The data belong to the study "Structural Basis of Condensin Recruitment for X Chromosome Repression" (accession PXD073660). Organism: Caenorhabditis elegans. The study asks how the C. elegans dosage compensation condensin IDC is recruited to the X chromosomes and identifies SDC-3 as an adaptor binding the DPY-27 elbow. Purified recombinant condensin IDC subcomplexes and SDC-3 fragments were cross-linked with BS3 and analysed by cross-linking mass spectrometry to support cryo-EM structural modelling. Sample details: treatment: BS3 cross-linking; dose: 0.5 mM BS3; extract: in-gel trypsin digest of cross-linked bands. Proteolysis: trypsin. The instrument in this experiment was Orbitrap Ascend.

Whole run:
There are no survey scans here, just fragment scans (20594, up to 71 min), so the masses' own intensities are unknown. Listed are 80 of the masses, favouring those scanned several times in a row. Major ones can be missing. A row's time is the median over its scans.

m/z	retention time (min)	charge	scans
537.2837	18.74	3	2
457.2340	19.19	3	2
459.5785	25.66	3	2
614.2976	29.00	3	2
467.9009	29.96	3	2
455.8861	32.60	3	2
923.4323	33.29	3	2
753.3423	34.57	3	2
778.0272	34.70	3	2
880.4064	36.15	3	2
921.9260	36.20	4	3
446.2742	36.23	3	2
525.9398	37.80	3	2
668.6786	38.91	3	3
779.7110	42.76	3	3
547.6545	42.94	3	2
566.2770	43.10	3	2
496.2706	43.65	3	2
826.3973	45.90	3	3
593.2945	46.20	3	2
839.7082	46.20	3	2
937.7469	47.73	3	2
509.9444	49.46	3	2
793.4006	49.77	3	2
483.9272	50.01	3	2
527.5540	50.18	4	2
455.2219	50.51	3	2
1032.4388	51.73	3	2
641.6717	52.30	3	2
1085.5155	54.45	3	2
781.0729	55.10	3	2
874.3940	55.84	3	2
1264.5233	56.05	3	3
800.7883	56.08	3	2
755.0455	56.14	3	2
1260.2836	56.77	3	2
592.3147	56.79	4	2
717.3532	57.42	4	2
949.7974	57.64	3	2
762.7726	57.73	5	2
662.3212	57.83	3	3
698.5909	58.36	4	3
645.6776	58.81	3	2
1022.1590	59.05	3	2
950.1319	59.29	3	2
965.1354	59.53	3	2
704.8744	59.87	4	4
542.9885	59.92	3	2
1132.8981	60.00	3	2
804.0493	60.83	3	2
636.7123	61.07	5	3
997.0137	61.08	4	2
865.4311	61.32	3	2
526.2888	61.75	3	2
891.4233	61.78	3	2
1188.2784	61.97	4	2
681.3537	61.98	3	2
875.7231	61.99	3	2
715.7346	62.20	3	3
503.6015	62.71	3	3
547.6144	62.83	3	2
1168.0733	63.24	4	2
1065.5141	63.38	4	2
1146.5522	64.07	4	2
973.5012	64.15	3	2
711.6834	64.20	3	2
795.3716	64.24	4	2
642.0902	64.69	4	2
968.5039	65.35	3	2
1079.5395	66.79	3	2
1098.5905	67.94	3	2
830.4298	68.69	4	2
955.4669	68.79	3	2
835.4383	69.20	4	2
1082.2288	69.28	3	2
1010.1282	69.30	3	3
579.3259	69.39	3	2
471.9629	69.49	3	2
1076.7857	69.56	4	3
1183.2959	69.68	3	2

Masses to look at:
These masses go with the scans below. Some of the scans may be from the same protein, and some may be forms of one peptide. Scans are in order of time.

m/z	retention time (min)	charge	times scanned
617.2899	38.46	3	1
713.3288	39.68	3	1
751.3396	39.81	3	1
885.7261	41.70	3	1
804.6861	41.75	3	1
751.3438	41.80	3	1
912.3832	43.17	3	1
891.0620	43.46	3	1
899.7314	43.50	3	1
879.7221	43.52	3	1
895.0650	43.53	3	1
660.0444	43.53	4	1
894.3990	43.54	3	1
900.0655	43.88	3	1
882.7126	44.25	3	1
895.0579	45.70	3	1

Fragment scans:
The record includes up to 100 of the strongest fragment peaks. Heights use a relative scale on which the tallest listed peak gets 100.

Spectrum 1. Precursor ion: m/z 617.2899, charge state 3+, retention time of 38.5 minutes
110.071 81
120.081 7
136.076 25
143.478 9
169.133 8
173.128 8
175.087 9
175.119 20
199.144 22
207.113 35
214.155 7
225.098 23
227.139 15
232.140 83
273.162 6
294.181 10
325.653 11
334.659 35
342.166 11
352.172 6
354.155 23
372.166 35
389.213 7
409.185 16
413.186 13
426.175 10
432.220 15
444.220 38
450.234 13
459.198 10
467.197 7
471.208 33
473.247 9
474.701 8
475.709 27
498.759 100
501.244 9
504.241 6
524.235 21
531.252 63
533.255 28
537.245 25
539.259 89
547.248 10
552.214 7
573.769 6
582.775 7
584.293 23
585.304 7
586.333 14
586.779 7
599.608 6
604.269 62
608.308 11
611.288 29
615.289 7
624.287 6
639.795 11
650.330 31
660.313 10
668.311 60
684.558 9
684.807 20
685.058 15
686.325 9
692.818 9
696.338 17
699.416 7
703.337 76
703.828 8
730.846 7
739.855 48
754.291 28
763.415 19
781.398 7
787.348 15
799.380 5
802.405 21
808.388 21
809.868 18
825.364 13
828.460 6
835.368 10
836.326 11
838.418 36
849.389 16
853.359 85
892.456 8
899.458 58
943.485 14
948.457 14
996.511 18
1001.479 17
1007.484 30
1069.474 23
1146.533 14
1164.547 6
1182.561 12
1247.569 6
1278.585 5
Annotated peaks: 175.119 [y1 +R] | 232.140 [y2 +G] | 444.220 [y4 +PD] | 531.252 [y5 +S] | 668.311 [y6 +H] | 334.659 [y6^2+] | 781.398 [y7 +I] | 838.418 [y8 +G] | 1001.479 [y9 +Y] | 501.244 [y9^2+] | 1164.547 [y10 +Y] | 582.775 [y10^2+] | 1278.585 [y11 +N] | 639.795 [y11^2+] | 696.338 [y12^2+ +L] | 739.855 [y13^2+ +S] | 808.388 [y14^2+ +H] | 539.259 [y14^3+] | 372.166 [b3 +SFH] | 459.198 [b4 +S] | 686.325 [b6 +LN] | 849.389 [b7 +Y] | 1069.474 [b9 +YG] | 1182.561 [b10 +I] | 660.313 [b11^2+ +H] | 703.828 [b12^2+ +S] | 809.868 [b14^2+ +PD] | 325.653 [y6-H2O^2+] | 1146.533 [y10-H2O] | 573.769 [y10-H2O^2+] | 730.846 [y13-H2O^2+] | 799.380 [y14-H2O^2+] | 354.155 [b3-H2O] | 207.113 [a2] | 611.288 [prec-H2O^3+] | 225.098 [internal HS] | 110.071 [immonium H] | 120.081 [immonium F] | 136.076 [immonium Y]
Candidates, best first:
- SFHSLNYYGIHSPDGR	secure
Protein: Condensin complex subunit dpy-26 (dpy-26, G5EGE9)

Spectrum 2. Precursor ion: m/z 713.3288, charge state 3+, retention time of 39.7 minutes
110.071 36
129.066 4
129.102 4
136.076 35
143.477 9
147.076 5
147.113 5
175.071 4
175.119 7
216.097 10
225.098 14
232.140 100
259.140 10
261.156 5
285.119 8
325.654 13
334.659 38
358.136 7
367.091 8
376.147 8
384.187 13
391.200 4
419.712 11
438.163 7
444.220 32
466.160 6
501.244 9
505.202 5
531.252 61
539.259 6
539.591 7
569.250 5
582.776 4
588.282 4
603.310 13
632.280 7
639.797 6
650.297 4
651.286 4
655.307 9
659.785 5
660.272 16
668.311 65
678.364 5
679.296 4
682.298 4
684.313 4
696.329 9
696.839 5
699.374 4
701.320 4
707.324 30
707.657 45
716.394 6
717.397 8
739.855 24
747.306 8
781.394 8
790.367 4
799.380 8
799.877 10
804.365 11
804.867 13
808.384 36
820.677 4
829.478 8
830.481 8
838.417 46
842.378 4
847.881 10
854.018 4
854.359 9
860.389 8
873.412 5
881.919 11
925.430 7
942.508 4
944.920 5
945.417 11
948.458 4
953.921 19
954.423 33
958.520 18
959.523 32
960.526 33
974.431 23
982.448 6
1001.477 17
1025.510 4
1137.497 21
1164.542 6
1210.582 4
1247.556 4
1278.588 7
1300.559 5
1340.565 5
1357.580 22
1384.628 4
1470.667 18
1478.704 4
Relative to scan 1, the neutral mass is about 288.12 Da heavier. Recurring here: scan 1's y9, y9^2+, y10, y10^2+, y11, y11^2+, y13^2+ and y14^2+. Shifted by that mass: that scan's b3 to 660.272 (b6 here), b4 to 747.306 (b7 here), b6 to 974.431 (b9 here), b7 to 1137.497 (b10 here), b9 to 1357.580 (b12 here).
Annotated peaks: 175.119 [y1 +R] | 232.140 [y2 +G] | 444.220 [y4 +PD] | 531.252 [y5 +S] | 668.311 [y6 +H] | 334.659 [y6^2+] | 781.394 [y7 +I] | 391.200 [y7^2+] | 838.417 [y8 +G] | 419.712 [y8^2+] | 1001.477 [y9 +Y] | 501.244 [y9^2+] | 1164.542 [y10 +Y] | 582.776 [y10^2+] | 1278.588 [y11 +N] | 639.797 [y11^2+] | 1478.704 [y13 +SL] | 739.855 [y13^2+] | 808.384 [y14^2+ +H] | 881.919 [y15^2+ +F] | 925.430 [y16^2+ +S] | 655.307 [y17^3+ +N] | 684.313 [y18^3+ +S] | 175.071 [b2 +SS] | 376.147 [b4 +NS] | 660.272 [b6 +FH] | 747.306 [b7 +S] | 860.389 [b8 +L] | 974.431 [b9 +N] | 1137.497 [b10 +Y] | 569.250 [b10^2+] | 1300.559 [b11 +Y] | 1357.580 [b12 +G] | 679.296 [b12^2+] | 1470.667 [b13 +I] | 804.365 [b14^2+ +H] | 847.881 [b15^2+ +S] | 953.921 [b17^2+ +PD] | 650.297 [y6-H2O] | 651.286 [y6-NH3] | 325.654 [y6-H2O^2+] | 799.380 [y14-H2O^2+] | 799.877 [y14-NH3^2+] | 873.412 [y15-NH3^2+] | 358.136 [b4-H2O] | 505.202 [b5-H2O] | 842.378 [b8-H2O] | 1340.565 [b12-NH3] | 944.920 [b17-H2O^2+] | 945.417 [b17-NH3^2+] | 147.076 [a2] | 632.280 [a6] | 707.324 [prec-H2O^3+] | 707.657 [prec-NH3^3+] | 225.098 [internal HS] | 110.071 [immonium H] | 136.076 [immonium Y] | 804.867 [b14^2+ 13C] | 954.423 [b17^2+ 13C]
Candidates, best first:
- SSNSFHSLNYYGIHSPDGR	secure
Protein: Condensin complex subunit dpy-26 (dpy-26, G5EGE9)

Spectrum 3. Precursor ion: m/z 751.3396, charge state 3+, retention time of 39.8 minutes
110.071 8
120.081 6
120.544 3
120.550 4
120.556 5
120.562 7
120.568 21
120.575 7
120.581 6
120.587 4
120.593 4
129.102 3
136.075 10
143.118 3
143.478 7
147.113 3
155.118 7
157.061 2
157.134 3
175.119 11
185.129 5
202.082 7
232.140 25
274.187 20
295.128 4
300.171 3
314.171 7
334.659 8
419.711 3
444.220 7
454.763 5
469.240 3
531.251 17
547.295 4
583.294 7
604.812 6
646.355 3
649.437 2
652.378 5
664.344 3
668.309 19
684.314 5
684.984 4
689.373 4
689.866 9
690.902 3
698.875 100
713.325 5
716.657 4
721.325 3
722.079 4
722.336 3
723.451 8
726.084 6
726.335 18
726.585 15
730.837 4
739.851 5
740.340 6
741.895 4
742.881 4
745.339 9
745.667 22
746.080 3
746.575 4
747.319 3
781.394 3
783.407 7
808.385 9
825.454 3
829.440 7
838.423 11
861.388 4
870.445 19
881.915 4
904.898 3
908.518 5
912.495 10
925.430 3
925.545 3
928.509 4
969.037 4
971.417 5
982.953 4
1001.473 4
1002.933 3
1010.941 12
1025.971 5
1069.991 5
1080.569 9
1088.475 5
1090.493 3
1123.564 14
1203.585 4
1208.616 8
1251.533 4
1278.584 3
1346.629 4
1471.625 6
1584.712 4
Relative to scan 2, the neutral mass is about 114.03 Da heavier. The peaks in common include that scan's y8^2+, y9, y11, y13^2+, y14^2+, y15^2+, y16^2+ and y18^3+. Moved by the same mass, divided by the ion's charge: that scan's b9 to 1088.475 (b10 here), b10 to 1251.533 (b11 here), b12 to 1471.625 (b13 here), b13 to 1584.712 (b14 here), b14^2+ to 861.388 (b15^2+ here).
Annotated peaks: 175.119 [y1 +R] | 232.140 [y2 +G] | 444.220 [y4 +PD] | 531.251 [y5 +S] | 668.309 [y6 +H] | 334.659 [y6^2+] | 781.394 [y7 +I] | 838.423 [y8 +G] | 419.711 [y8^2+] | 1001.473 [y9 +Y] | 1278.584 [y11 +NY] | 739.851 [y13^2+ +SL] | 808.385 [y14^2+ +H] | 881.915 [y15^2+ +F] | 925.430 [y16^2+ +S] | 1025.971 [y18^2+ +SN] | 684.314 [y18^3+] | 713.325 [y19^3+ +S] | 202.082 [b2 +NS] | 1088.475 [b10] | 1251.533 [b11 +Y] | 1471.625 [b13 +YG] | 1584.712 [b14 +I] | 861.388 [b15^2+ +H] | 904.898 [b16^2+ +S] | 1010.941 [b18^2+ +PD] | 745.339 [prec-H2O^3+] | 745.667 [prec-NH3^3+] | 110.071 [immonium H] | 120.081 [immonium F] | 136.075 [immonium Y]
Candidates, best first:
- NSSNSFHSLNYYGIHSPDGR	secure
Protein: Condensin complex subunit dpy-26 (dpy-26, G5EGE9)

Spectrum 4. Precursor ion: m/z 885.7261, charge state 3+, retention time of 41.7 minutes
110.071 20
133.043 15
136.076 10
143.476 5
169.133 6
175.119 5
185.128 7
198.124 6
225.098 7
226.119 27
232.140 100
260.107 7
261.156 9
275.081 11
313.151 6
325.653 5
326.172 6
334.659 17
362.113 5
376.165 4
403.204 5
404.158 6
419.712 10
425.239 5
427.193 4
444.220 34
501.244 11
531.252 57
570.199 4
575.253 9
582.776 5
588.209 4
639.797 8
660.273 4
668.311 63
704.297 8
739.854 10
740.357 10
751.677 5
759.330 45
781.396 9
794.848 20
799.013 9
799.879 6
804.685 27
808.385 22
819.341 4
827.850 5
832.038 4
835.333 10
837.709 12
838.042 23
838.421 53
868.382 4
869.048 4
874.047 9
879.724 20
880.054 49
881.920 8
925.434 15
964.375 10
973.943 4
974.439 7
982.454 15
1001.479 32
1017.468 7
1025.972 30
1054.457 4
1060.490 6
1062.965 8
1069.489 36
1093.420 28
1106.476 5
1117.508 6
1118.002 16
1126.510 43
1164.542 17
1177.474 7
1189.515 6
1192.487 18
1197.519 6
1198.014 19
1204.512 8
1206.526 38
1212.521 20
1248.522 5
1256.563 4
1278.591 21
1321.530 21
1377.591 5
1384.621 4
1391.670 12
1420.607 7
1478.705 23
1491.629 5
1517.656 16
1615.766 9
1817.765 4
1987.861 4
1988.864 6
Relative to scan 3, the neutral mass is about 403.16 Da heavier. Shared peaks include scan 3's y8^2+, y9, y11, y13^2+, y14^2+, y15^2+, y16^2+ and y18^2+. Moved by the same mass, divided by the ion's charge: scan 3's b10 to 1491.629 (b14 here), b14 to 1987.861 (b18 here), b15^2+ to 1062.965 (b19^2+ here), b16^2+ to 1106.476 (b20^2+ here), b18^2+ to 1212.521 (b22^2+ here).
Annotated peaks: 175.119 [y1 +R] | 232.140 [y2 +G] | 444.220 [y4 +PD] | 531.252 [y5 +S] | 668.311 [y6 +H] | 334.659 [y6^2+] | 781.396 [y7 +I] | 838.421 [y8 +G] | 419.712 [y8^2+] | 1001.479 [y9 +Y] | 501.244 [y9^2+] | 1164.542 [y10 +Y] | 582.776 [y10^2+] | 1278.591 [y11 +N] | 639.797 [y11^2+] | 1391.670 [y12 +L] | 1478.705 [y13 +S] | 739.854 [y13^2+] | 1615.766 [y14 +H] | 808.385 [y14^2+] | 881.920 [y15^2+ +F] | 925.434 [y16^2+ +S] | 982.454 [y17^2+ +N] | 1025.972 [y18^2+ +S] | 1069.489 [y19^2+ +S] | 1126.510 [y20^2+ +N] | 1206.526 [y21^2+ +C(+57.02)] | 804.685 [y21^3+] | 837.709 [y22^3+ +V] | 404.158 [b4] | 1177.474 [b11] | 1377.591 [b13 +SL] | 1491.629 [b14 +N] | 827.850 [b15^2+ +Y] | 1817.765 [b16 +Y] | 1987.861 [b18 +GI] | 1062.965 [b19^2+ +H] | 1106.476 [b20^2+ +S] | 1212.521 [b22^2+ +PD] | 427.193 [y4-NH3] | 325.653 [y6-H2O^2+] | 799.879 [y14-NH3^2+] | 973.943 [y17-NH3^2+] | 1017.468 [y18-NH3^2+] | 1060.490 [y19-H2O^2+] | 1117.508 [y20-H2O^2+] | 1118.002 [y20-NH3^2+] | 1197.519 [y21-H2O^2+] | 1198.014 [y21-NH3^2+] | 226.119 [b3-H2O] | 588.209 [b6-NH3] | 819.341 [b15-NH3^2+] | 1054.457 [b19-NH3^2+] | 376.165 [a4] | 879.724 [prec-H2O^3+] | 880.054 [prec-NH3^3+] | 225.098 [internal HS] | 260.107 [internal VC(+57.02)] | 275.081 [internal C(+57.02)N] | 362.113 [internal C(+57.02)NS] | 110.071 [immonium H] | 133.043 [immonium C(cam)] | 136.076 [immonium Y] | 740.357 [y13^2+ 13C] | 838.042 [y22^3+ 13C] | 974.439 [y17-NH3^2+ 13C] | 1988.864 [b18 13C]
Candidates, best first:
- GSVC(+57.02)NSSNSFHSLNYYGIHSPDGR	secure
Protein: Condensin complex subunit dpy-26 (dpy-26, G5EGE9)

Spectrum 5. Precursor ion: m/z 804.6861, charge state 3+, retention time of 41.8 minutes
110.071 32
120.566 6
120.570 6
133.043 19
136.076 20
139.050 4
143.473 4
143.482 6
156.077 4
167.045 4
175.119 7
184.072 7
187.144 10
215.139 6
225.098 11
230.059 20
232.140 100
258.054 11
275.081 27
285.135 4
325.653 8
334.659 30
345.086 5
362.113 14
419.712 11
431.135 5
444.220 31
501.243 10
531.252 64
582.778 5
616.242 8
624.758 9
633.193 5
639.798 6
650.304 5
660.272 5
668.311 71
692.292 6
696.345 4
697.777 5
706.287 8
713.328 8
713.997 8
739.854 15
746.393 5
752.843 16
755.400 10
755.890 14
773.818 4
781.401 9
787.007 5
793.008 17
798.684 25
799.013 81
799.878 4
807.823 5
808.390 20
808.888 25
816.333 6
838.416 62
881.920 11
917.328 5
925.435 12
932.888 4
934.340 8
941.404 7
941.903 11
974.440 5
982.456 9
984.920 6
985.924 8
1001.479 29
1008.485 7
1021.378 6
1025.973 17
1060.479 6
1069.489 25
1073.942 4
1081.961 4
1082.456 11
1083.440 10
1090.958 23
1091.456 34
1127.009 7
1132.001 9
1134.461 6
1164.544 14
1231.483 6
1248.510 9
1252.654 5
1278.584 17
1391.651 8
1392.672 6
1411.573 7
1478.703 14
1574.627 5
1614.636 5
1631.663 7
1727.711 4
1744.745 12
Compared with scan 3, this peptide measures about 160.04 Da heavier. Recurring here: that scan's y9, y11, y13^2+, y14^2+, y15^2+, y16^2+, y18^2+ and y19^3+. Moved by the same mass: scan 3's b2 to 362.113 (b3 here), b10 to 1248.510 (b11 here), b11 to 1411.573 (b12 here), b13 to 1631.663 (b14 here), b14 to 1744.745 (b15 here).
Annotated peaks: 175.119 [y1 +R] | 232.140 [y2 +G] | 444.220 [y4 +PD] | 531.252 [y5 +S] | 668.311 [y6 +H] | 334.659 [y6^2+] | 781.401 [y7 +I] | 838.416 [y8 +G] | 419.712 [y8^2+] | 1001.479 [y9 +Y] | 501.243 [y9^2+] | 1164.544 [y10 +Y] | 582.778 [y10^2+] | 1278.584 [y11 +N] | 639.798 [y11^2+] | 696.345 [y12^2+ +L] | 1478.703 [y13 +S] | 739.854 [y13^2+] | 808.390 [y14^2+ +H] | 881.920 [y15^2+ +F] | 925.435 [y16^2+ +S] | 982.456 [y17^2+ +N] | 1025.973 [y18^2+ +S] | 1069.489 [y19^2+ +S] | 713.328 [y19^3+] | 275.081 [b2 +C(+57.02)N] | 362.113 [b3 +S] | 934.340 [b8] | 1021.378 [b9 +S] | 1134.461 [b10 +L] | 1248.510 [b11 +N] | 624.758 [b11^2+] | 1411.573 [b12 +Y] | 706.287 [b12^2+] | 1574.627 [b13 +Y] | 1631.663 [b14 +G] | 816.333 [b14^2+] | 1744.745 [b15 +I] | 941.404 [b16^2+ +H] | 984.920 [b17^2+ +S] | 1090.958 [b19^2+ +PD] | 650.304 [y6-H2O] | 325.653 [y6-H2O^2+] | 799.878 [y14-NH3^2+] | 1060.479 [y19-H2O^2+] | 258.054 [b2-NH3] | 345.086 [b3-NH3] | 431.135 [b4-H2O] | 633.193 [b6-NH3] | 917.328 [b8-NH3] | 1231.483 [b11-NH3] | 616.242 [b11-NH3^2+] | 697.777 [b12-NH3^2+] | 1614.636 [b14-NH3] | 807.823 [b14-NH3^2+] | 1727.711 [b15-NH3] | 932.888 [b16-NH3^2+] | 1081.961 [b19-H2O^2+] | 133.043 [a1] | 798.684 [prec-H2O^3+] | 799.013 [prec-NH3^3+] | 225.098 [internal HS] | 285.135 [internal FH] | 110.071 [immonium H] | 136.076 [immonium Y] | 808.888 [y14^2+ 13C] | 941.903 [b16^2+ 13C] | 1082.456 [b19-H2O^2+ 13C] | 1091.456 [b19^2+ 13C]
Candidates, best first:
- C(+57.02)NSSNSFHSLNYYGIHSPDGR	secure
Protein: Condensin complex subunit dpy-26 (dpy-26, G5EGE9)

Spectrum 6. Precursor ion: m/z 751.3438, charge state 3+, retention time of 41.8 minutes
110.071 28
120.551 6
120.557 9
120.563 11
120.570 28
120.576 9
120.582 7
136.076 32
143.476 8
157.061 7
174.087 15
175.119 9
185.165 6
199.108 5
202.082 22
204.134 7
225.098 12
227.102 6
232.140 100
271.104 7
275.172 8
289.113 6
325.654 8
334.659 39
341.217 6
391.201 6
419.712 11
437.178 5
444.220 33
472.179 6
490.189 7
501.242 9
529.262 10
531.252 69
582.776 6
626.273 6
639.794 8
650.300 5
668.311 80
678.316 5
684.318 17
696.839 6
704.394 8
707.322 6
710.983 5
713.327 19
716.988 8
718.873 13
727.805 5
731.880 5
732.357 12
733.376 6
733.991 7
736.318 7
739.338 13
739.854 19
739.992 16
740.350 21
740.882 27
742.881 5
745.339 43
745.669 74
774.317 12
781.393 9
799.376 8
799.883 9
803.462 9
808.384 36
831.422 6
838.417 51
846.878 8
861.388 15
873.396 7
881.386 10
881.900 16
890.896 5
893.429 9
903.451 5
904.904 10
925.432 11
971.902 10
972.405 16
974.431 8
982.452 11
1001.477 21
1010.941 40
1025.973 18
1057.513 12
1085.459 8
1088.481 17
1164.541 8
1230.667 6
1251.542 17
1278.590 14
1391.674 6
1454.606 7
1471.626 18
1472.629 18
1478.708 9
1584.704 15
Same precursor as scan 3, but 2 min later. Shared peaks include that scan's y9, y11, y13^2+, y14^2+, y16^2+, y18^2+, y18^3+ and y19^3+.
Annotated peaks: 175.119 [y1 +R] | 232.140 [y2 +G] | 174.087 [y3^2+ +D] | 444.220 [y4 +P] | 531.252 [y5 +S] | 668.311 [y6 +H] | 334.659 [y6^2+] | 781.393 [y7 +I] | 391.201 [y7^2+] | 838.417 [y8 +G] | 419.712 [y8^2+] | 1001.477 [y9 +Y] | 501.242 [y9^2+] | 1164.541 [y10 +Y] | 582.776 [y10^2+] | 1278.590 [y11 +N] | 639.794 [y11^2+] | 1391.674 [y12 +L] | 1478.708 [y13 +S] | 739.854 [y13^2+] | 808.384 [y14^2+ +H] | 925.432 [y16^2+ +SF] | 982.452 [y17^2+ +N] | 1025.973 [y18^2+ +S] | 684.318 [y18^3+] | 713.327 [y19^3+ +S] | 202.082 [b2 +NS] | 289.113 [b3 +S] | 490.189 [b5 +NS] | 774.317 [b7 +FH] | 974.431 [b9 +SL] | 1088.481 [b10 +N] | 1251.542 [b11 +Y] | 626.273 [b11^2+] | 1471.626 [b13 +YG] | 736.318 [b13^2+] | 1584.704 [b14 +I] | 861.388 [b15^2+ +H] | 904.904 [b16^2+ +S] | 1010.941 [b18^2+ +PD] | 650.300 [y6-H2O] | 325.654 [y6-H2O^2+] | 799.376 [y14-H2O^2+] | 271.104 [b3-H2O] | 472.179 [b5-H2O] | 1454.606 [b13-NH3] | 727.805 [b13-NH3^2+] | 745.339 [prec-H2O^3+] | 745.669 [prec-NH3^3+] | 225.098 [internal HS] | 437.178 [internal HSPD] | 110.071 [immonium H] | 136.076 [immonium Y] | 740.350 [y13^2+ 13C] | 799.883 [y14-H2O^2+ 13C] | 1472.629 [b13 13C]
Candidates, best first:
- NSSNSFHSLNYYGIHSPDGR	secure
Protein: Condensin complex subunit dpy-26 (dpy-26, G5EGE9)

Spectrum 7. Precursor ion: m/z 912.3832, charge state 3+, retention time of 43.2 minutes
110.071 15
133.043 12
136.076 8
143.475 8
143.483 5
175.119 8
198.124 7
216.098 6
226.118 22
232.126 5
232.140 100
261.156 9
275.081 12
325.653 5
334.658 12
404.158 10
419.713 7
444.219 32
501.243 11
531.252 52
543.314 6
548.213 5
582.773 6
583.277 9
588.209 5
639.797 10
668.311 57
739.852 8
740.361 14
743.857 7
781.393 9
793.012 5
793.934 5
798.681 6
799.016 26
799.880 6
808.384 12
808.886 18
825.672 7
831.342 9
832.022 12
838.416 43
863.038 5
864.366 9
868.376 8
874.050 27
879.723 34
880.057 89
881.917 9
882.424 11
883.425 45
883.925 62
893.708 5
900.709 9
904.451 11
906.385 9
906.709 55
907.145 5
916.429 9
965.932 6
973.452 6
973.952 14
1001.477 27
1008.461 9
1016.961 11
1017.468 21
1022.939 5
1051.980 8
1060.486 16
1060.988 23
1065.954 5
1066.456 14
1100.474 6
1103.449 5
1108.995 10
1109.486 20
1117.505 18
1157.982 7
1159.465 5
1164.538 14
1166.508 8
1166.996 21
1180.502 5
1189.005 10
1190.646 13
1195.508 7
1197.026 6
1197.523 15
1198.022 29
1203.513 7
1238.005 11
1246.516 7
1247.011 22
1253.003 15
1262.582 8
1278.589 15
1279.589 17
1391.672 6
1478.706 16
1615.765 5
Compared with scan 4, this peptide measures about 79.97 Da heavier. Recurring here: that scan's y11, y11^2+, y12, y13, y13^2+, y14, y14^2+ and y15^2+. Shifted by that mass, divided by the ion's charge: scan 4's y18^2+ to 1065.954, y19^2+ to 1109.486, y20^2+ to 1166.508, y21^2+ to 1246.516, y21^3+ to 831.342.
Annotated peaks: 175.119 [y1 +R] | 232.140 [y2 +G] | 444.219 [y4 +PD] | 531.252 [y5 +S] | 668.311 [y6 +H] | 334.658 [y6^2+] | 781.393 [y7 +I] | 838.416 [y8 +G] | 419.713 [y8^2+] | 1001.477 [y9 +Y] | 501.243 [y9^2+] | 1164.538 [y10 +Y] | 582.773 [y10^2+] | 1278.589 [y11 +N] | 639.797 [y11^2+] | 1391.672 [y12 +L] | 1478.706 [y13 +S] | 739.852 [y13^2+] | 1615.765 [y14 +H] | 808.384 [y14^2+] | 881.917 [y15^2+ +F] | 1065.954 [y18^2+ +SNS(+79.97)] | 1109.486 [y19^2+ +S] | 1166.508 [y20^2+ +N] | 1246.516 [y21^2+ +C(+57.02)] | 831.342 [y21^3+] | 864.366 [y22^3+ +V] | 404.158 [b4] | 325.653 [y6-H2O^2+] | 799.880 [y14-NH3^2+] | 916.429 [y16-H3PO4^2+] | 973.452 [y17-H3PO4^2+] | 1016.961 [y18-H3PO4^2+] | 1060.486 [y19-H3PO4^2+] | 1100.474 [y19-H2O^2+] | 1117.505 [y20-H3PO4^2+] | 1157.982 [y20-NH3^2+] | 1197.523 [y21-H3PO4^2+] | 1238.005 [y21-NH3^2+] | 226.118 [b3-H2O] | 588.209 [b6-NH3] | 1159.465 [b11-H3PO4] | 1203.513 [b22-H3PO4^2+] | 879.723 [prec-H3PO4^3+] | 906.385 [prec-H2O^3+] | 906.709 [prec-NH3^3+] | 275.081 [internal C(+57.02)N] | 110.071 [immonium H] | 133.043 [immonium C(cam)] | 136.076 [immonium Y] | 808.886 [y14^2+ 13C] | 880.057 [prec-H3PO4^3+ 13C] | 882.424 [y15^2+ 13C] | 973.952 [y17-H3PO4^2+ 13C] | 1017.468 [y18-H3PO4^2+ 13C] | 1060.988 [y19-H3PO4^2+ 13C] | 1198.022 [y21-H3PO4^2+ 13C] | 1279.589 [y11 13C]
Candidates, best first:
- GSVC(+57.02)NSSNS(+79.97)FHSLNYYGIHSPDGR	secure
Protein: Condensin complex subunit dpy-26 (dpy-26, G5EGE9)

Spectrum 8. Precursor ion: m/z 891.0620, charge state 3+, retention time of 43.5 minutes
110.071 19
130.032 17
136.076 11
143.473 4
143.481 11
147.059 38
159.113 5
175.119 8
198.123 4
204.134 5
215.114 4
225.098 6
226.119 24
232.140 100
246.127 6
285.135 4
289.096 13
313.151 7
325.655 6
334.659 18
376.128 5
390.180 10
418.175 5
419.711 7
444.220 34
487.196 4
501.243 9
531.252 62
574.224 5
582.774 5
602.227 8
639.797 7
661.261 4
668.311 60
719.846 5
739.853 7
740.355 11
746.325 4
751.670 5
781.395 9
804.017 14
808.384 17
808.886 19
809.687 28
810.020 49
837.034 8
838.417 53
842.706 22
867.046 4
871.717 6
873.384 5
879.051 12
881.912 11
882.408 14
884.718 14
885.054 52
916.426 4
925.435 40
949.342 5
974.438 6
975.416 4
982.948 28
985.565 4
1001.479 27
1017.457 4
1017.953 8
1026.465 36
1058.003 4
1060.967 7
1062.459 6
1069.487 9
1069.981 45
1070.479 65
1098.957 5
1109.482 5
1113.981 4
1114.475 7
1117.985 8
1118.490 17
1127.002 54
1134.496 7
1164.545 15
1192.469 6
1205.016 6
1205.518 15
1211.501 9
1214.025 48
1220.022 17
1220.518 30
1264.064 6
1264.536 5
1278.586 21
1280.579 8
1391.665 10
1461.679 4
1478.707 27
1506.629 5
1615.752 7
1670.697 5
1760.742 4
Annotated peaks: -
Candidates, best first: none found

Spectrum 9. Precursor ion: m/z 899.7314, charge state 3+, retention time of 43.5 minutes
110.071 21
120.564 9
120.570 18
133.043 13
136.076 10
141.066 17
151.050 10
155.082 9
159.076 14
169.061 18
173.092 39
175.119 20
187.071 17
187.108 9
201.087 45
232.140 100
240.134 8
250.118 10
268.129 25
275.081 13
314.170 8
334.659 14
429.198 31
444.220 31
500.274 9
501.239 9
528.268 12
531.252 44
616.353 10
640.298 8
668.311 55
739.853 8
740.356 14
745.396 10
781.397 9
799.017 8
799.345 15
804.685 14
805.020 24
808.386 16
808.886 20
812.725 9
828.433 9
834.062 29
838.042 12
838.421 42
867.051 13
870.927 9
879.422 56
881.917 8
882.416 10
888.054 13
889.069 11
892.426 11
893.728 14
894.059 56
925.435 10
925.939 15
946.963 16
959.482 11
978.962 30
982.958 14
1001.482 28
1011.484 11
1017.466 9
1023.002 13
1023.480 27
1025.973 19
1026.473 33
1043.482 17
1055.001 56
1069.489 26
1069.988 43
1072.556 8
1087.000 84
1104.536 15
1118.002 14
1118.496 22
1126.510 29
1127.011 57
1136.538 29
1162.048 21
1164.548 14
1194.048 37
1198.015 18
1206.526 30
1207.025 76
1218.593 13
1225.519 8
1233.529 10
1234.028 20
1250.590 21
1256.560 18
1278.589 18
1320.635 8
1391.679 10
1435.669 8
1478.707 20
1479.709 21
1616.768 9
Against scan 4, this peptide measures about 42.02 Da heavier. Shared peaks include that scan's y14^2+, y15^2+, y16^2+, y18^2+, y19^2+, y20^2+, y21^2+ and y21^3+. Shifted by that mass, divided by the ion's charge: that scan's b22^2+ to 1233.529.
Annotated peaks: 175.119 [y1 +R] | 232.140 [y2 +G] | 444.220 [y4 +PD] | 531.252 [y5 +S] | 668.311 [y6 +H] | 334.659 [y6^2+] | 781.397 [y7 +I] | 838.421 [y8 +G] | 1001.482 [y9 +Y] | 501.239 [y9^2+] | 1164.548 [y10 +Y] | 1278.589 [y11 +N] | 1391.679 [y12 +L] | 1478.707 [y13 +S] | 739.853 [y13^2+] | 808.386 [y14^2+ +H] | 881.917 [y15^2+ +F] | 925.435 [y16^2+ +S] | 1025.973 [y18^2+ +SN] | 1069.489 [y19^2+ +S] | 1126.510 [y20^2+ +N] | 1206.526 [y21^2+ +C(+57.02)] | 804.685 [y21^3+] | 187.071 [b2 +(+42.01)-GS] | 1233.529 [b22^2+] | 1017.466 [y18-NH3^2+] | 1118.002 [y20-NH3^2+] | 1198.015 [y21-NH3^2+] | 169.061 [b2-H2O] | 268.129 [b3-H2O] | 159.076 [a2] | 893.728 [prec-H2O^3+] | 894.059 [prec-NH3^3+] | 110.071 [immonium H] | 133.043 [immonium C(cam)] | 136.076 [immonium Y] | 805.020 [y21^3+ 13C] | 808.886 [y14^2+ 13C] | 882.416 [y15^2+ 13C] | 925.939 [y16^2+ 13C] | 1026.473 [y18^2+ 13C] | 1069.988 [y19^2+ 13C] | 1118.496 [y20-NH3^2+ 13C] | 1127.011 [y20^2+ 13C] | 1207.025 [y21^2+ 13C] | 1234.028 [b22^2+ 13C] | 1479.709 [y13 13C]
Candidates, best first:
- (+42.01)-GSVC(+57.02)NSSNSFHSLNYYGIHSPDGR	probable
Protein: Condensin complex subunit dpy-26 (dpy-26, G5EGE9)

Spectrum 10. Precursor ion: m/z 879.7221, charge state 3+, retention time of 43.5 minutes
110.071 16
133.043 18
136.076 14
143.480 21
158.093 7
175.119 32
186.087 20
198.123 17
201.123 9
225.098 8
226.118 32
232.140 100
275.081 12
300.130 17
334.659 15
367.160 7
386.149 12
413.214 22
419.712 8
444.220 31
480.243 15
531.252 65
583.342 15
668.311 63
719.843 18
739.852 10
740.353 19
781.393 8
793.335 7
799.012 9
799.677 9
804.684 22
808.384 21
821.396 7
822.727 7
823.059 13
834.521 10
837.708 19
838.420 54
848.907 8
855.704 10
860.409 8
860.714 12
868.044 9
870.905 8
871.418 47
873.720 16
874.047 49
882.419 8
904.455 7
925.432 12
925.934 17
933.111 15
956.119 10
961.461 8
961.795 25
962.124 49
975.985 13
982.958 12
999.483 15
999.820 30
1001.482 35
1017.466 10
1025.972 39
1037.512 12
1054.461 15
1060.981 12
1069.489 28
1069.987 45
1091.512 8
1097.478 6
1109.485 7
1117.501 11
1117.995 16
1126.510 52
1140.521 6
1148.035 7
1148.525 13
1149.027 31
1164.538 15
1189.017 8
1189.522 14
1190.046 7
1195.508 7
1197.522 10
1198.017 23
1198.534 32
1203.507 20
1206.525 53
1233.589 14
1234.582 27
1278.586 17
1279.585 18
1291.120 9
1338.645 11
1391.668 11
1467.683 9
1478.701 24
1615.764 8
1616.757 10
Compared with scan 4, this peptide measures about 18.01 Da lighter. Recurring here: scan 4's y14^2+, y16^2+, y18^2+, y19^2+, y20^2+, y21^2+, y21^3+ and y22^3+. Moved by the same mass, divided by the ion's charge: scan 4's b4 to 386.149, b20^2+ to 1097.478, b22^2+ to 1203.507.
Annotated peaks: 175.119 [y1 +R] | 232.140 [y2 +G] | 444.220 [y4 +PD] | 531.252 [y5 +S] | 668.311 [y6 +H] | 334.659 [y6^2+] | 781.393 [y7 +I] | 838.420 [y8 +G] | 419.712 [y8^2+] | 1001.482 [y9 +Y] | 1164.538 [y10 +Y] | 1278.586 [y11 +N] | 1391.668 [y12 +L] | 1478.701 [y13 +S] | 739.852 [y13^2+] | 1615.764 [y14 +H] | 808.384 [y14^2+] | 925.432 [y16^2+ +SF] | 1025.972 [y18^2+ +SN] | 1069.489 [y19^2+ +S] | 1126.510 [y20^2+ +N] | 1206.525 [y21^2+ +C(+57.02)] | 804.684 [y21^3+] | 837.708 [y22^3+ +V] | 860.714 [y23^3+ +S(-18.01)] | 226.118 [b3 +GS(-18.01)V] | 386.149 [b4 +C(+57.02)] | 1097.478 [b20^2+] | 1203.507 [b22^2+ +PD] | 158.093 [y1-NH3] | 821.396 [y8-NH3] | 1017.466 [y18-NH3^2+] | 1060.981 [y19-NH3^2+] | 1117.501 [y20-H2O^2+] | 1117.995 [y20-NH3^2+] | 1197.522 [y21-H2O^2+] | 1198.017 [y21-NH3^2+] | 198.123 [a3] | 873.720 [prec-H2O^3+] | 874.047 [prec-NH3^3+] | 201.123 [internal SL] | 225.098 [internal HS] | 275.081 [internal C(+57.02)N] | 110.071 [immonium H] | 133.043 [immonium C(cam)] | 136.076 [immonium Y] | 925.934 [y16^2+ 13C] | 1069.987 [y19^2+ 13C] | 1279.585 [y11 13C] | 1616.757 [y14 13C]
Candidates, best first:
- GS(-18.01)VC(+57.02)NSSNSFHSLNYYGIHSPDGR	probable
Protein: Condensin complex subunit dpy-26 (dpy-26, G5EGE9)

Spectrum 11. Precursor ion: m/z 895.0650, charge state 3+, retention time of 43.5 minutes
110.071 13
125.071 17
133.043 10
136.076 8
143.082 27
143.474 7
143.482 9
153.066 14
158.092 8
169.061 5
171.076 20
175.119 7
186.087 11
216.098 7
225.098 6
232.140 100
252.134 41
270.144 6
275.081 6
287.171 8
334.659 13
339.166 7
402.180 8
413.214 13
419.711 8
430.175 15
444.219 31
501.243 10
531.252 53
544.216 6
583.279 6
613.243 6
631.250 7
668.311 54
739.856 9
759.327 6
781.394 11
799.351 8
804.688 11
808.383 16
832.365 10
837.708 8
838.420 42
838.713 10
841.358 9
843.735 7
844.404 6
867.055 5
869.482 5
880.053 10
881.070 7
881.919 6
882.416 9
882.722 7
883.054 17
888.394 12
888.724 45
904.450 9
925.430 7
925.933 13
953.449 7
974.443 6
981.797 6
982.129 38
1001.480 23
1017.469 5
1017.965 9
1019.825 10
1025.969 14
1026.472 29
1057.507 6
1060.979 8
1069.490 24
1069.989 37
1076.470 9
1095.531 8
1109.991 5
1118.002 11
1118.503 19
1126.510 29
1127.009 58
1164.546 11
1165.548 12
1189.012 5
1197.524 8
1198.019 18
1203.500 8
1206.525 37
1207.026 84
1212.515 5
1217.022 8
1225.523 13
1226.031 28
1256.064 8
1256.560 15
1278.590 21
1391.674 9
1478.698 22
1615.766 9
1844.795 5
Relative to scan 4, this peptide measures about 28.02 Da heavier. Recurring here: scan 4's y15^2+, y16^2+, y18^2+, y19^2+, y20^2+, y21^2+, y21^3+ and y22^3+.
Annotated peaks: 175.119 [y1 +R] | 232.140 [y2 +G] | 444.219 [y4 +PD] | 531.252 [y5 +S] | 668.311 [y6 +H] | 334.659 [y6^2+] | 781.394 [y7 +I] | 838.420 [y8 +G] | 419.711 [y8^2+] | 1001.480 [y9 +Y] | 501.243 [y9^2+] | 1164.546 [y10 +Y] | 1278.590 [y11 +N] | 1391.674 [y12 +L] | 1478.698 [y13 +S] | 739.856 [y13^2+] | 1615.766 [y14 +H] | 808.383 [y14^2+] | 881.919 [y15^2+ +F] | 925.430 [y16^2+ +S] | 1025.969 [y18^2+ +SN] | 1069.490 [y19^2+ +S] | 1126.510 [y20^2+ +N] | 1206.525 [y21^2+ +C(+57.02)] | 804.688 [y21^3+] | 1256.064 [y22^2+ +V] | 837.708 [y22^3+] | 158.092 [y1-NH3] | 1017.469 [y18-NH3^2+] | 1060.979 [y19-NH3^2+] | 1118.002 [y20-NH3^2+] | 1197.524 [y21-H2O^2+] | 1198.019 [y21-NH3^2+] | 225.098 [internal HS] | 275.081 [internal C(+57.02)N] | 110.071 [immonium H] | 133.043 [immonium C(cam)] | 136.076 [immonium Y] | 882.416 [y15^2+ 13C] | 925.933 [y16^2+ 13C] | 1017.965 [y18-NH3^2+ 13C] | 1026.472 [y18^2+ 13C] | 1069.989 [y19^2+ 13C] | 1118.503 [y20-NH3^2+ 13C] | 1127.009 [y20^2+ 13C] | 1165.548 [y10 13C] | 1207.026 [y21^2+ 13C] | 1256.560 [y22^2+ 13C]
Candidates, best first:
- (+28.03)-GSVC(+57.02)NSSNSFHSLNYYGIHSPDGR	probable
Protein: Condensin complex subunit dpy-26 (dpy-26, G5EGE9)

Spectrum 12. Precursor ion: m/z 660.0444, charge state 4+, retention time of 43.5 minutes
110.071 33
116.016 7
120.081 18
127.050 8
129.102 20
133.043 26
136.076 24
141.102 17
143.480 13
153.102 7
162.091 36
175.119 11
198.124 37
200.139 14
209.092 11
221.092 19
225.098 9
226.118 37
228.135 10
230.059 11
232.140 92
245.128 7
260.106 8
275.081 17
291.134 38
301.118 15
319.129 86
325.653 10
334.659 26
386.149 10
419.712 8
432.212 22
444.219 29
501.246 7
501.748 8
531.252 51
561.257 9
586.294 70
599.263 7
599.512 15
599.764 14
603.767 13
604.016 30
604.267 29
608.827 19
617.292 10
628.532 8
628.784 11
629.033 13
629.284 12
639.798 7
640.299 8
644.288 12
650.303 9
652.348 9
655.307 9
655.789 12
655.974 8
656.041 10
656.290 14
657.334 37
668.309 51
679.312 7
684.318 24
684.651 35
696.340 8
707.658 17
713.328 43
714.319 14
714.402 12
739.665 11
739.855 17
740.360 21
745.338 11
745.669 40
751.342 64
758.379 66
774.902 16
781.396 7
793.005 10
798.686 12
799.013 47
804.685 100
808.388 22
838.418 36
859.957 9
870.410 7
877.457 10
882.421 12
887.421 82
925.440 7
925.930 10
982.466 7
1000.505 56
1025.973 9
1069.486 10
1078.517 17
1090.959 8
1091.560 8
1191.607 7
Same neutral mass as scan 10, at another charge and at about the same time. The peaks in common include scan 10's y8, y8^2+, y13^2+, y14^2+, y16^2+, y18^2+, y19^2+ and y21^3+.
Annotated peaks: 175.119 [y1 +R] | 232.140 [y2 +G] | 444.219 [y4 +PD] | 531.252 [y5 +S] | 668.309 [y6 +H] | 334.659 [y6^2+] | 781.396 [y7 +I] | 838.418 [y8 +G] | 419.712 [y8^2+] | 501.246 [y9^2+ +Y] | 639.798 [y11^2+ +NY] | 696.340 [y12^2+ +L] | 739.855 [y13^2+ +S] | 808.388 [y14^2+ +H] | 925.440 [y16^2+ +SF] | 617.292 [y16^3+] | 655.307 [y17^3+ +N] | 1025.973 [y18^2+ +S] | 684.318 [y18^3+] | 1069.486 [y19^2+ +S] | 713.328 [y19^3+] | 751.342 [y20^3+ +N] | 804.685 [y21^3+ +C(+57.02)] | 603.767 [y21^4+] | 628.532 [y22^4+ +V] | 127.050 [b2 +GS(-18.01)] | 226.118 [b3 +V] | 386.149 [b4 +C(+57.02)] | 650.303 [y6-H2O] | 325.653 [y6-H2O^2+] | 198.124 [a3] | 655.789 [prec-NH3^4+] | 110.071 [immonium H] | 120.081 [immonium F] | 133.043 [immonium C(cam)] | 136.076 [immonium Y] | 501.748 [y9^2+ 13C] | 604.016 [y21^4+ 13C] | 604.267 [y21^4+ 13C2] | 628.784 [y22^4+ 13C] | 629.033 [y22^4+ 13C2] | 629.284 [y22^4+ 13C3] | 640.299 [y11^2+ 13C] | 656.041 [prec-NH3^4+ 13C] | 656.290 [prec-NH3^4+ 13C2] | 684.651 [y18^3+ 13C] | 740.360 [y13^2+ 13C]
Candidates, best first:
- GS(-18.01)VC(+57.02)NSSNSFHSLNYYGIHSPDGR	favoured
- GSVC(+57.02)NS(-18.01)SNSFHSLNYYGIHSPDGR	outside chance
Protein: Condensin complex subunit dpy-26 (dpy-26, G5EGE9)

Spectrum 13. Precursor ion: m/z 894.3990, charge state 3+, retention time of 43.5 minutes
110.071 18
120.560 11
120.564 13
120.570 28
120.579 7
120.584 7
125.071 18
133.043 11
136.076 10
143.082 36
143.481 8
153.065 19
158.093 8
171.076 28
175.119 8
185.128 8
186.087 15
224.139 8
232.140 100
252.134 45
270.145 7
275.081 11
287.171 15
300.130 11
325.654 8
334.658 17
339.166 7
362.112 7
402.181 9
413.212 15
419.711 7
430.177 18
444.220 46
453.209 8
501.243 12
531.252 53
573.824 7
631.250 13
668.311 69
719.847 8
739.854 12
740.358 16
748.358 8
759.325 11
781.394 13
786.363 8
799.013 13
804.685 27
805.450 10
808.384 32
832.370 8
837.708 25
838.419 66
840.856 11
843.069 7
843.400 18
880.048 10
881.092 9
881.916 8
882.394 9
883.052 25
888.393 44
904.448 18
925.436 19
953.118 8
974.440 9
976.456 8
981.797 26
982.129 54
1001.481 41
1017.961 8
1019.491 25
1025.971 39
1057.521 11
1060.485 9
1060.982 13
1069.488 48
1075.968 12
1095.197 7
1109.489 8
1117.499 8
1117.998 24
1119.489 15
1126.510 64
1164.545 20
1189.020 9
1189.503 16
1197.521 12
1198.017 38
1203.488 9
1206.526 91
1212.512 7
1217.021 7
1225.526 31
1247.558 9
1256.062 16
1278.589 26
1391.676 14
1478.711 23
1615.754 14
Compared with scan 4, this peptide measures about 26.02 Da heavier. Shared peaks include scan 4's y15^2+, y16^2+, y18^2+, y19^2+, y20^2+, y21^2+, y21^3+ and y22^3+. Moved by the same mass, divided by the ion's charge: scan 4's b4 to 430.177, b11 to 1203.488, b15^2+ to 840.856, b19^2+ to 1075.968, b20^2+ to 1119.489.
Annotated peaks: 175.119 [y1 +R] | 232.140 [y2 +G] | 444.220 [y4 +PD] | 531.252 [y5 +S] | 668.311 [y6 +H] | 334.658 [y6^2+] | 781.394 [y7 +I] | 838.419 [y8 +G] | 419.711 [y8^2+] | 1001.481 [y9 +Y] | 501.243 [y9^2+] | 1164.545 [y10 +Y] | 1278.589 [y11 +N] | 1391.676 [y12 +L] | 1478.711 [y13 +S] | 739.854 [y13^2+] | 1615.754 [y14 +H] | 808.384 [y14^2+] | 881.916 [y15^2+ +F] | 925.436 [y16^2+ +S] | 1025.971 [y18^2+ +SN] | 1069.488 [y19^2+ +S] | 1126.510 [y20^2+ +N] | 1206.526 [y21^2+ +C(+57.02)] | 804.685 [y21^3+] | 1256.062 [y22^2+ +V] | 837.708 [y22^3+] | 171.076 [b2 +(+26.02)-GS] | 270.145 [b3 +V] | 430.177 [b4 +C(+57.02)] | 631.250 [b6 +NS] | 1203.488 [b11] | 759.325 [b14^2+ +SLN] | 840.856 [b15^2+ +Y] | 1075.968 [b19^2+] | 1119.489 [b20^2+ +S] | 1225.526 [b22^2+ +PD] | 158.093 [y1-NH3] | 325.654 [y6-H2O^2+] | 1060.485 [y19-H2O^2+] | 1060.982 [y19-NH3^2+] | 1117.499 [y20-H2O^2+] | 1117.998 [y20-NH3^2+] | 1197.521 [y21-H2O^2+] | 1198.017 [y21-NH3^2+] | 153.065 [b2-H2O] | 252.134 [b3-H2O] | 1217.021 [b22-NH3^2+] | 143.082 [a2] | 402.181 [a4] | 888.393 [prec-H2O^3+] | 275.081 [internal C(+57.02)N] | 362.112 [internal C(+57.02)NS] | 110.071 [immonium H] | 133.043 [immonium C(cam)] | 136.076 [immonium Y] | 740.358 [y13^2+ 13C]
Candidates, best first:
- (+26.02)-GSVC(+57.02)NSSNSFHSLNYYGIHSPDGR	probable
Protein: Condensin complex subunit dpy-26 (dpy-26, G5EGE9)

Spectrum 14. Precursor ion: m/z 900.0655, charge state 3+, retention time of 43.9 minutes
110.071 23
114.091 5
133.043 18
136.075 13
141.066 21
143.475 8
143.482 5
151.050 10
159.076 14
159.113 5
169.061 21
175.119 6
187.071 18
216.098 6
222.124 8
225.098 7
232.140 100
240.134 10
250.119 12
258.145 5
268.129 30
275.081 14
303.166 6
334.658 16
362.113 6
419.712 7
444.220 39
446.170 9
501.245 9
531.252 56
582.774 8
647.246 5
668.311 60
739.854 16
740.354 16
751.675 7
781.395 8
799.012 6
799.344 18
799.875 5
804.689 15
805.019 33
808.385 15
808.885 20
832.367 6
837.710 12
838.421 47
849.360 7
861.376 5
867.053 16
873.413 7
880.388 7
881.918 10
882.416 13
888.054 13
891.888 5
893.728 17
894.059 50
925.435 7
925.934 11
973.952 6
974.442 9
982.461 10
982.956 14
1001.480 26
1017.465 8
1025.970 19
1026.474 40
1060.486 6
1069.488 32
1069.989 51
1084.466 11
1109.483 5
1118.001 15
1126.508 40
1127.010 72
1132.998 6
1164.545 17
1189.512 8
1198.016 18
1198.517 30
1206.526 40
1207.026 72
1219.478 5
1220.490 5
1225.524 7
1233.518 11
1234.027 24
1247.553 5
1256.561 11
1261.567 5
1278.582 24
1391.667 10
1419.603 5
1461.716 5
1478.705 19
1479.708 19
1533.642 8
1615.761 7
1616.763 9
Against scan 4, the neutral mass is about 43.02 Da heavier. Recurring here: scan 4's y16^2+, y17^2+, y18^2+, y19^2+, y20^2+, y21^2+, y21^3+ and y22^3+. Moved by the same mass, divided by the ion's charge: scan 4's b15^2+ to 849.360, b19^2+ to 1084.466, b22^2+ to 1234.027.
Annotated peaks: 175.119 [y1 +R] | 232.140 [y2 +G] | 444.220 [y4 +PD] | 531.252 [y5 +S] | 668.311 [y6 +H] | 334.658 [y6^2+] | 781.395 [y7 +I] | 838.421 [y8 +G] | 419.712 [y8^2+] | 1001.480 [y9 +Y] | 501.245 [y9^2+] | 1164.545 [y10 +Y] | 582.774 [y10^2+] | 1278.582 [y11 +N] | 1391.667 [y12 +L] | 1478.705 [y13 +S] | 739.854 [y13^2+] | 1615.761 [y14 +H] | 808.385 [y14^2+] | 881.918 [y15^2+ +F] | 925.435 [y16^2+ +S] | 982.461 [y17^2+ +N] | 1025.970 [y18^2+ +S] | 1069.488 [y19^2+ +S] | 1126.508 [y20^2+ +N] | 1206.526 [y21^2+ +C(+57.02)] | 804.689 [y21^3+] | 837.710 [y22^3+ +V] | 849.360 [b15^2+] | 1084.466 [b19^2+] | 1234.027 [b22^2+ +SPD] | 1261.567 [y11-NH3] | 799.875 [y14-NH3^2+] | 873.413 [y15-NH3^2+] | 1017.465 [y18-NH3^2+] | 1060.486 [y19-H2O^2+] | 1118.001 [y20-NH3^2+] | 1198.016 [y21-NH3^2+] | 1247.553 [y22-NH3^2+] | 894.059 [prec-H2O^3+] | 225.098 [internal HS] | 275.081 [internal C(+57.02)N] | 362.113 [internal C(+57.02)NS] | 110.071 [immonium H] | 133.043 [immonium C(cam)] | 136.075 [immonium Y] | 740.354 [y13^2+ 13C] | 805.019 [y21^3+ 13C] | 808.885 [y14^2+ 13C] | 882.416 [y15^2+ 13C] | 925.934 [y16^2+ 13C] | 982.956 [y17^2+ 13C] | 1026.474 [y18^2+ 13C] | 1069.989 [y19^2+ 13C] | 1127.010 [y20^2+ 13C] | 1198.517 [y21-NH3^2+ 13C] | 1207.026 [y21^2+ 13C] | 1479.708 [y13 13C] | 1616.763 [y14 13C]
Candidates, best first:
- (+43.01)-GSVC(+57.02)NSSNSFHSLNYYGIHSPDGR	favoured
Protein: Condensin complex subunit dpy-26 (dpy-26, G5EGE9), if the peptide is right

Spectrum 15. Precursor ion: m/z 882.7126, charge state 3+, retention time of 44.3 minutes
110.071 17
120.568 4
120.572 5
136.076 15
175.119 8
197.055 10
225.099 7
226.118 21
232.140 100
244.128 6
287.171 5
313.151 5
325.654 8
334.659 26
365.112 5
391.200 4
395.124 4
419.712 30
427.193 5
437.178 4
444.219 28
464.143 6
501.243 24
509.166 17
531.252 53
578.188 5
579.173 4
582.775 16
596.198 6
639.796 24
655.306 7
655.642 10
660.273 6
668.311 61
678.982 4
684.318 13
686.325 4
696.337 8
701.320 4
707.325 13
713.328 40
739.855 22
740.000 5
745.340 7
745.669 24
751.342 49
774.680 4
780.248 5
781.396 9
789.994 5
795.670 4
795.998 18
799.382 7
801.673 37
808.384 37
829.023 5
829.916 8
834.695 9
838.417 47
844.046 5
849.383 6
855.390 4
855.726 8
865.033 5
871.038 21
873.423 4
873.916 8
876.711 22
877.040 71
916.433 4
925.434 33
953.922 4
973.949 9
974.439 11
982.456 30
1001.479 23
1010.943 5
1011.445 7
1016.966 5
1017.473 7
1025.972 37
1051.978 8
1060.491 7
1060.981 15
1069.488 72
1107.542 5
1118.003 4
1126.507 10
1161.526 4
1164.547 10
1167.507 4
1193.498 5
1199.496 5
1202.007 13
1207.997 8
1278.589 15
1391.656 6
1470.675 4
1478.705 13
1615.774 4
Compared with scan 4, the neutral mass is about 9.04 Da lighter. Shared peaks include scan 4's y13^2+, y14, y14^2+, y16^2+, y17^2+, y18^2+, y19^2+ and y20^2+. Shifted by that mass, divided by the ion's charge: scan 4's b4 to 395.124, b22^2+ to 1207.997, y21^2+ to 1202.007, y21^3+ to 801.673, y22^3+ to 834.695.
Annotated peaks: 175.119 [y1 +R] | 232.140 [y2 +G] | 444.219 [y4 +PD] | 531.252 [y5 +S] | 668.311 [y6 +H] | 334.659 [y6^2+] | 781.396 [y7 +I] | 391.200 [y7^2+] | 838.417 [y8 +G] | 419.712 [y8^2+] | 1001.479 [y9 +Y] | 501.243 [y9^2+] | 1164.547 [y10 +Y] | 582.775 [y10^2+] | 1278.589 [y11 +N] | 639.796 [y11^2+] | 696.337 [y12^2+ +L] | 1478.705 [y13 +S] | 739.855 [y13^2+] | 1615.774 [y14 +H] | 808.384 [y14^2+] | 925.434 [y16^2+ +SF] | 982.456 [y17^2+ +N] | 1025.972 [y18^2+ +S] | 1069.488 [y19^2+ +S] | 1126.507 [y20^2+ +N] | 1202.007 [y21^2+ +C(+47.98)] | 801.673 [y21^3+] | 834.695 [y22^3+ +V] | 244.128 [b3 +GSV] | 395.124 [b4 +C(+47.98)] | 509.166 [b5 +N] | 596.198 [b6 +S] | 1207.997 [b22^2+] | 427.193 [y4-NH3] | 325.654 [y6-H2O^2+] | 799.382 [y14-H2O^2+] | 916.433 [y16-H2O^2+] | 973.949 [y17-NH3^2+] | 1016.966 [y18-H2O^2+] | 1060.491 [y19-H2O^2+] | 1060.981 [y19-NH3^2+] | 1118.003 [y20-NH3^2+] | 1193.498 [y21-NH3^2+] | 226.118 [b3-H2O] | 578.188 [b6-H2O] | 579.173 [b6-NH3] | 780.248 [b8-NH3] | 1199.496 [b22-NH3^2+] | 876.711 [prec-H2O^3+] | 877.040 [prec-NH3^3+] | 225.099 [internal HS] | 365.112 [internal VC(+47.98)N] | 437.178 [internal HSPD] | 110.071 [immonium H] | 136.076 [immonium Y] | 1017.473 [y18-H2O^2+ 13C]
Candidates, best first:
- GSVC(+47.98)NSSNSFHSLNYYGIHSPDGR	probable
Protein: Condensin complex subunit dpy-26 (dpy-26, G5EGE9)

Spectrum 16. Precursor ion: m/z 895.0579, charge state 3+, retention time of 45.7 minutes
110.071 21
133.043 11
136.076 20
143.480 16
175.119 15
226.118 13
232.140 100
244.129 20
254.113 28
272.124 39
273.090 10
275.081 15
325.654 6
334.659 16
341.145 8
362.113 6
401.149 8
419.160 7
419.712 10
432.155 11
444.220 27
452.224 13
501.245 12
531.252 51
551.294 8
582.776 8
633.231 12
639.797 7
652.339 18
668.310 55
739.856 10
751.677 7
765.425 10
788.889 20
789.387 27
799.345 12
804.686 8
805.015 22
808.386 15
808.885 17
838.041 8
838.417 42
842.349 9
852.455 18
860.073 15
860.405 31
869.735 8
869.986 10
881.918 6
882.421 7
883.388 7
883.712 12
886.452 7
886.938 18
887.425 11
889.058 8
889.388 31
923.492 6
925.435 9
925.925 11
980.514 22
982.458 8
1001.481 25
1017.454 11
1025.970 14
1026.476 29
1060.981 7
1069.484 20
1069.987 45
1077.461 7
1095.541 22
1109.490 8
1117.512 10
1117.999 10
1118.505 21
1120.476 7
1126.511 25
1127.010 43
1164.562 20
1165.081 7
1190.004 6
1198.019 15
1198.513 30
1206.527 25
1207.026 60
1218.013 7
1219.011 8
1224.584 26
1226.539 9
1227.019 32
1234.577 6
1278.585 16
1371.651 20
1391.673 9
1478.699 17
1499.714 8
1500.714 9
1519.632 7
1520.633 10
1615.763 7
Annotated peaks: 175.119 [y1 +R] | 232.140 [y2 +G] | 444.220 [y4 +PD] | 531.252 [y5 +S] | 668.310 [y6 +H] | 334.659 [y6^2+] | 838.417 [y8 +GI] | 419.712 [y8^2+] | 1001.481 [y9 +Y] | 501.245 [y9^2+] | 582.776 [y10^2+ +Y] | 1278.585 [y11 +N] | 639.797 [y11^2+] | 1391.673 [y12 +L] | 1478.699 [y13 +S] | 739.856 [y13^2+] | 1615.763 [y14 +H] | 808.386 [y14^2+] | 881.918 [y15^2+ +F] | 925.435 [y16^2+ +S] | 982.458 [y17^2+ +N] | 1025.970 [y18^2+ +S] | 1069.484 [y19^2+ +S] | 1126.511 [y20^2+ +N] | 1206.527 [y21^2+ +C(+57.02)] | 804.686 [y21^3+] | 272.124 [b3 +(+27.99)-GSV] | 432.155 [b4 +C(+57.02)] | 633.231 [b6 +NS] | 1519.632 [b14] | 1120.476 [b20^2+] | 325.654 [y6-H2O^2+] | 1017.454 [y18-NH3^2+] | 1060.981 [y19-NH3^2+] | 1117.512 [y20-H2O^2+] | 1117.999 [y20-NH3^2+] | 1198.019 [y21-NH3^2+] | 254.113 [b3-H2O] | 1218.013 [b22-NH3^2+] | 244.129 [a3] | 889.058 [prec-H2O^3+] | 889.388 [prec-NH3^3+] | 275.081 [internal C(+57.02)N] | 362.113 [internal C(+57.02)NS] | 452.224 [internal HSLN] | 110.071 [immonium H] | 133.043 [immonium C(cam)] | 136.076 [immonium Y] | 805.015 [y21^3+ 13C] | 808.885 [y14^2+ 13C] | 882.421 [y15^2+ 13C] | 1026.476 [y18^2+ 13C] | 1069.987 [y19^2+ 13C] | 1118.505 [y20-NH3^2+ 13C] | 1127.010 [y20^2+ 13C] | 1198.513 [y21-NH3^2+ 13C] | 1207.026 [y21^2+ 13C] | 1520.633 [b14 13C]
Candidates, best first:
- (+27.99)-GSVC(+57.02)NSSNSFHSLNYYGIHSPDGR	uncertain
- GS(+27.99)VC(+57.02)NSSNSFHSLNYYGIHSPDGR	uncertain
Protein: Condensin complex subunit dpy-26 (dpy-26, G5EGE9)

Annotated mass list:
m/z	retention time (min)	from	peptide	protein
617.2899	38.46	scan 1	SFHSLNYYGIHSPDGR	dpy-26
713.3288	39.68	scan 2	SSNSFHSLNYYGIHSPDGR	dpy-26
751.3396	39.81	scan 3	NSSNSFHSLNYYGIHSPDGR	dpy-26
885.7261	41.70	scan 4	GSVC(+57.02)NSSNSFHSLNYYGIHSPDGR	dpy-26
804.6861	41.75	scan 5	C(+57.02)NSSNSFHSLNYYGIHSPDGR	dpy-26
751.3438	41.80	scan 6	NSSNSFHSLNYYGIHSPDGR	dpy-26
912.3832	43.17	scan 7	GSVC(+57.02)NSSNS(+79.97)FHSLNYYGIHSPDGR	dpy-26
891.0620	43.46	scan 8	unknown	-
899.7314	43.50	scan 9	(+42.01)-GSVC(+57.02)NSSNSFHSLNYYGIHSPDGR	dpy-26
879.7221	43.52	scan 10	GS(-18.01)VC(+57.02)NSSNSFHSLNYYGIHSPDGR	dpy-26
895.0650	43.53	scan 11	(+28.03)-GSVC(+57.02)NSSNSFHSLNYYGIHSPDGR	dpy-26
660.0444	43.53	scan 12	GS(-18.01)VC(+57.02)NSSNSFHSLNYYGIHSPDGR (site uncertain)	dpy-26
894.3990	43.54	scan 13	(+26.02)-GSVC(+57.02)NSSNSFHSLNYYGIHSPDGR	dpy-26
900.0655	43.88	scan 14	(+43.01)-GSVC(+57.02)NSSNSFHSLNYYGIHSPDGR (uncertain)	dpy-26, if the peptide is right
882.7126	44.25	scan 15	GSVC(+47.98)NSSNSFHSLNYYGIHSPDGR	dpy-26
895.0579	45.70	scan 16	(+27.99)-GSVC(+57.02)NSSNSFHSLNYYGIHSPDGR (site uncertain)	dpy-26

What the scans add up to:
- Scans 1, 2, 3, 4, 5, 6, 7, 9, 10, 11, 12, 13, 15 and 16: 5 peptides of Condensin complex subunit dpy-26 (dpy-26, G5EGE9). These scans cover residues 274-297 of its 1263 residues. Scan 14 may belong here too.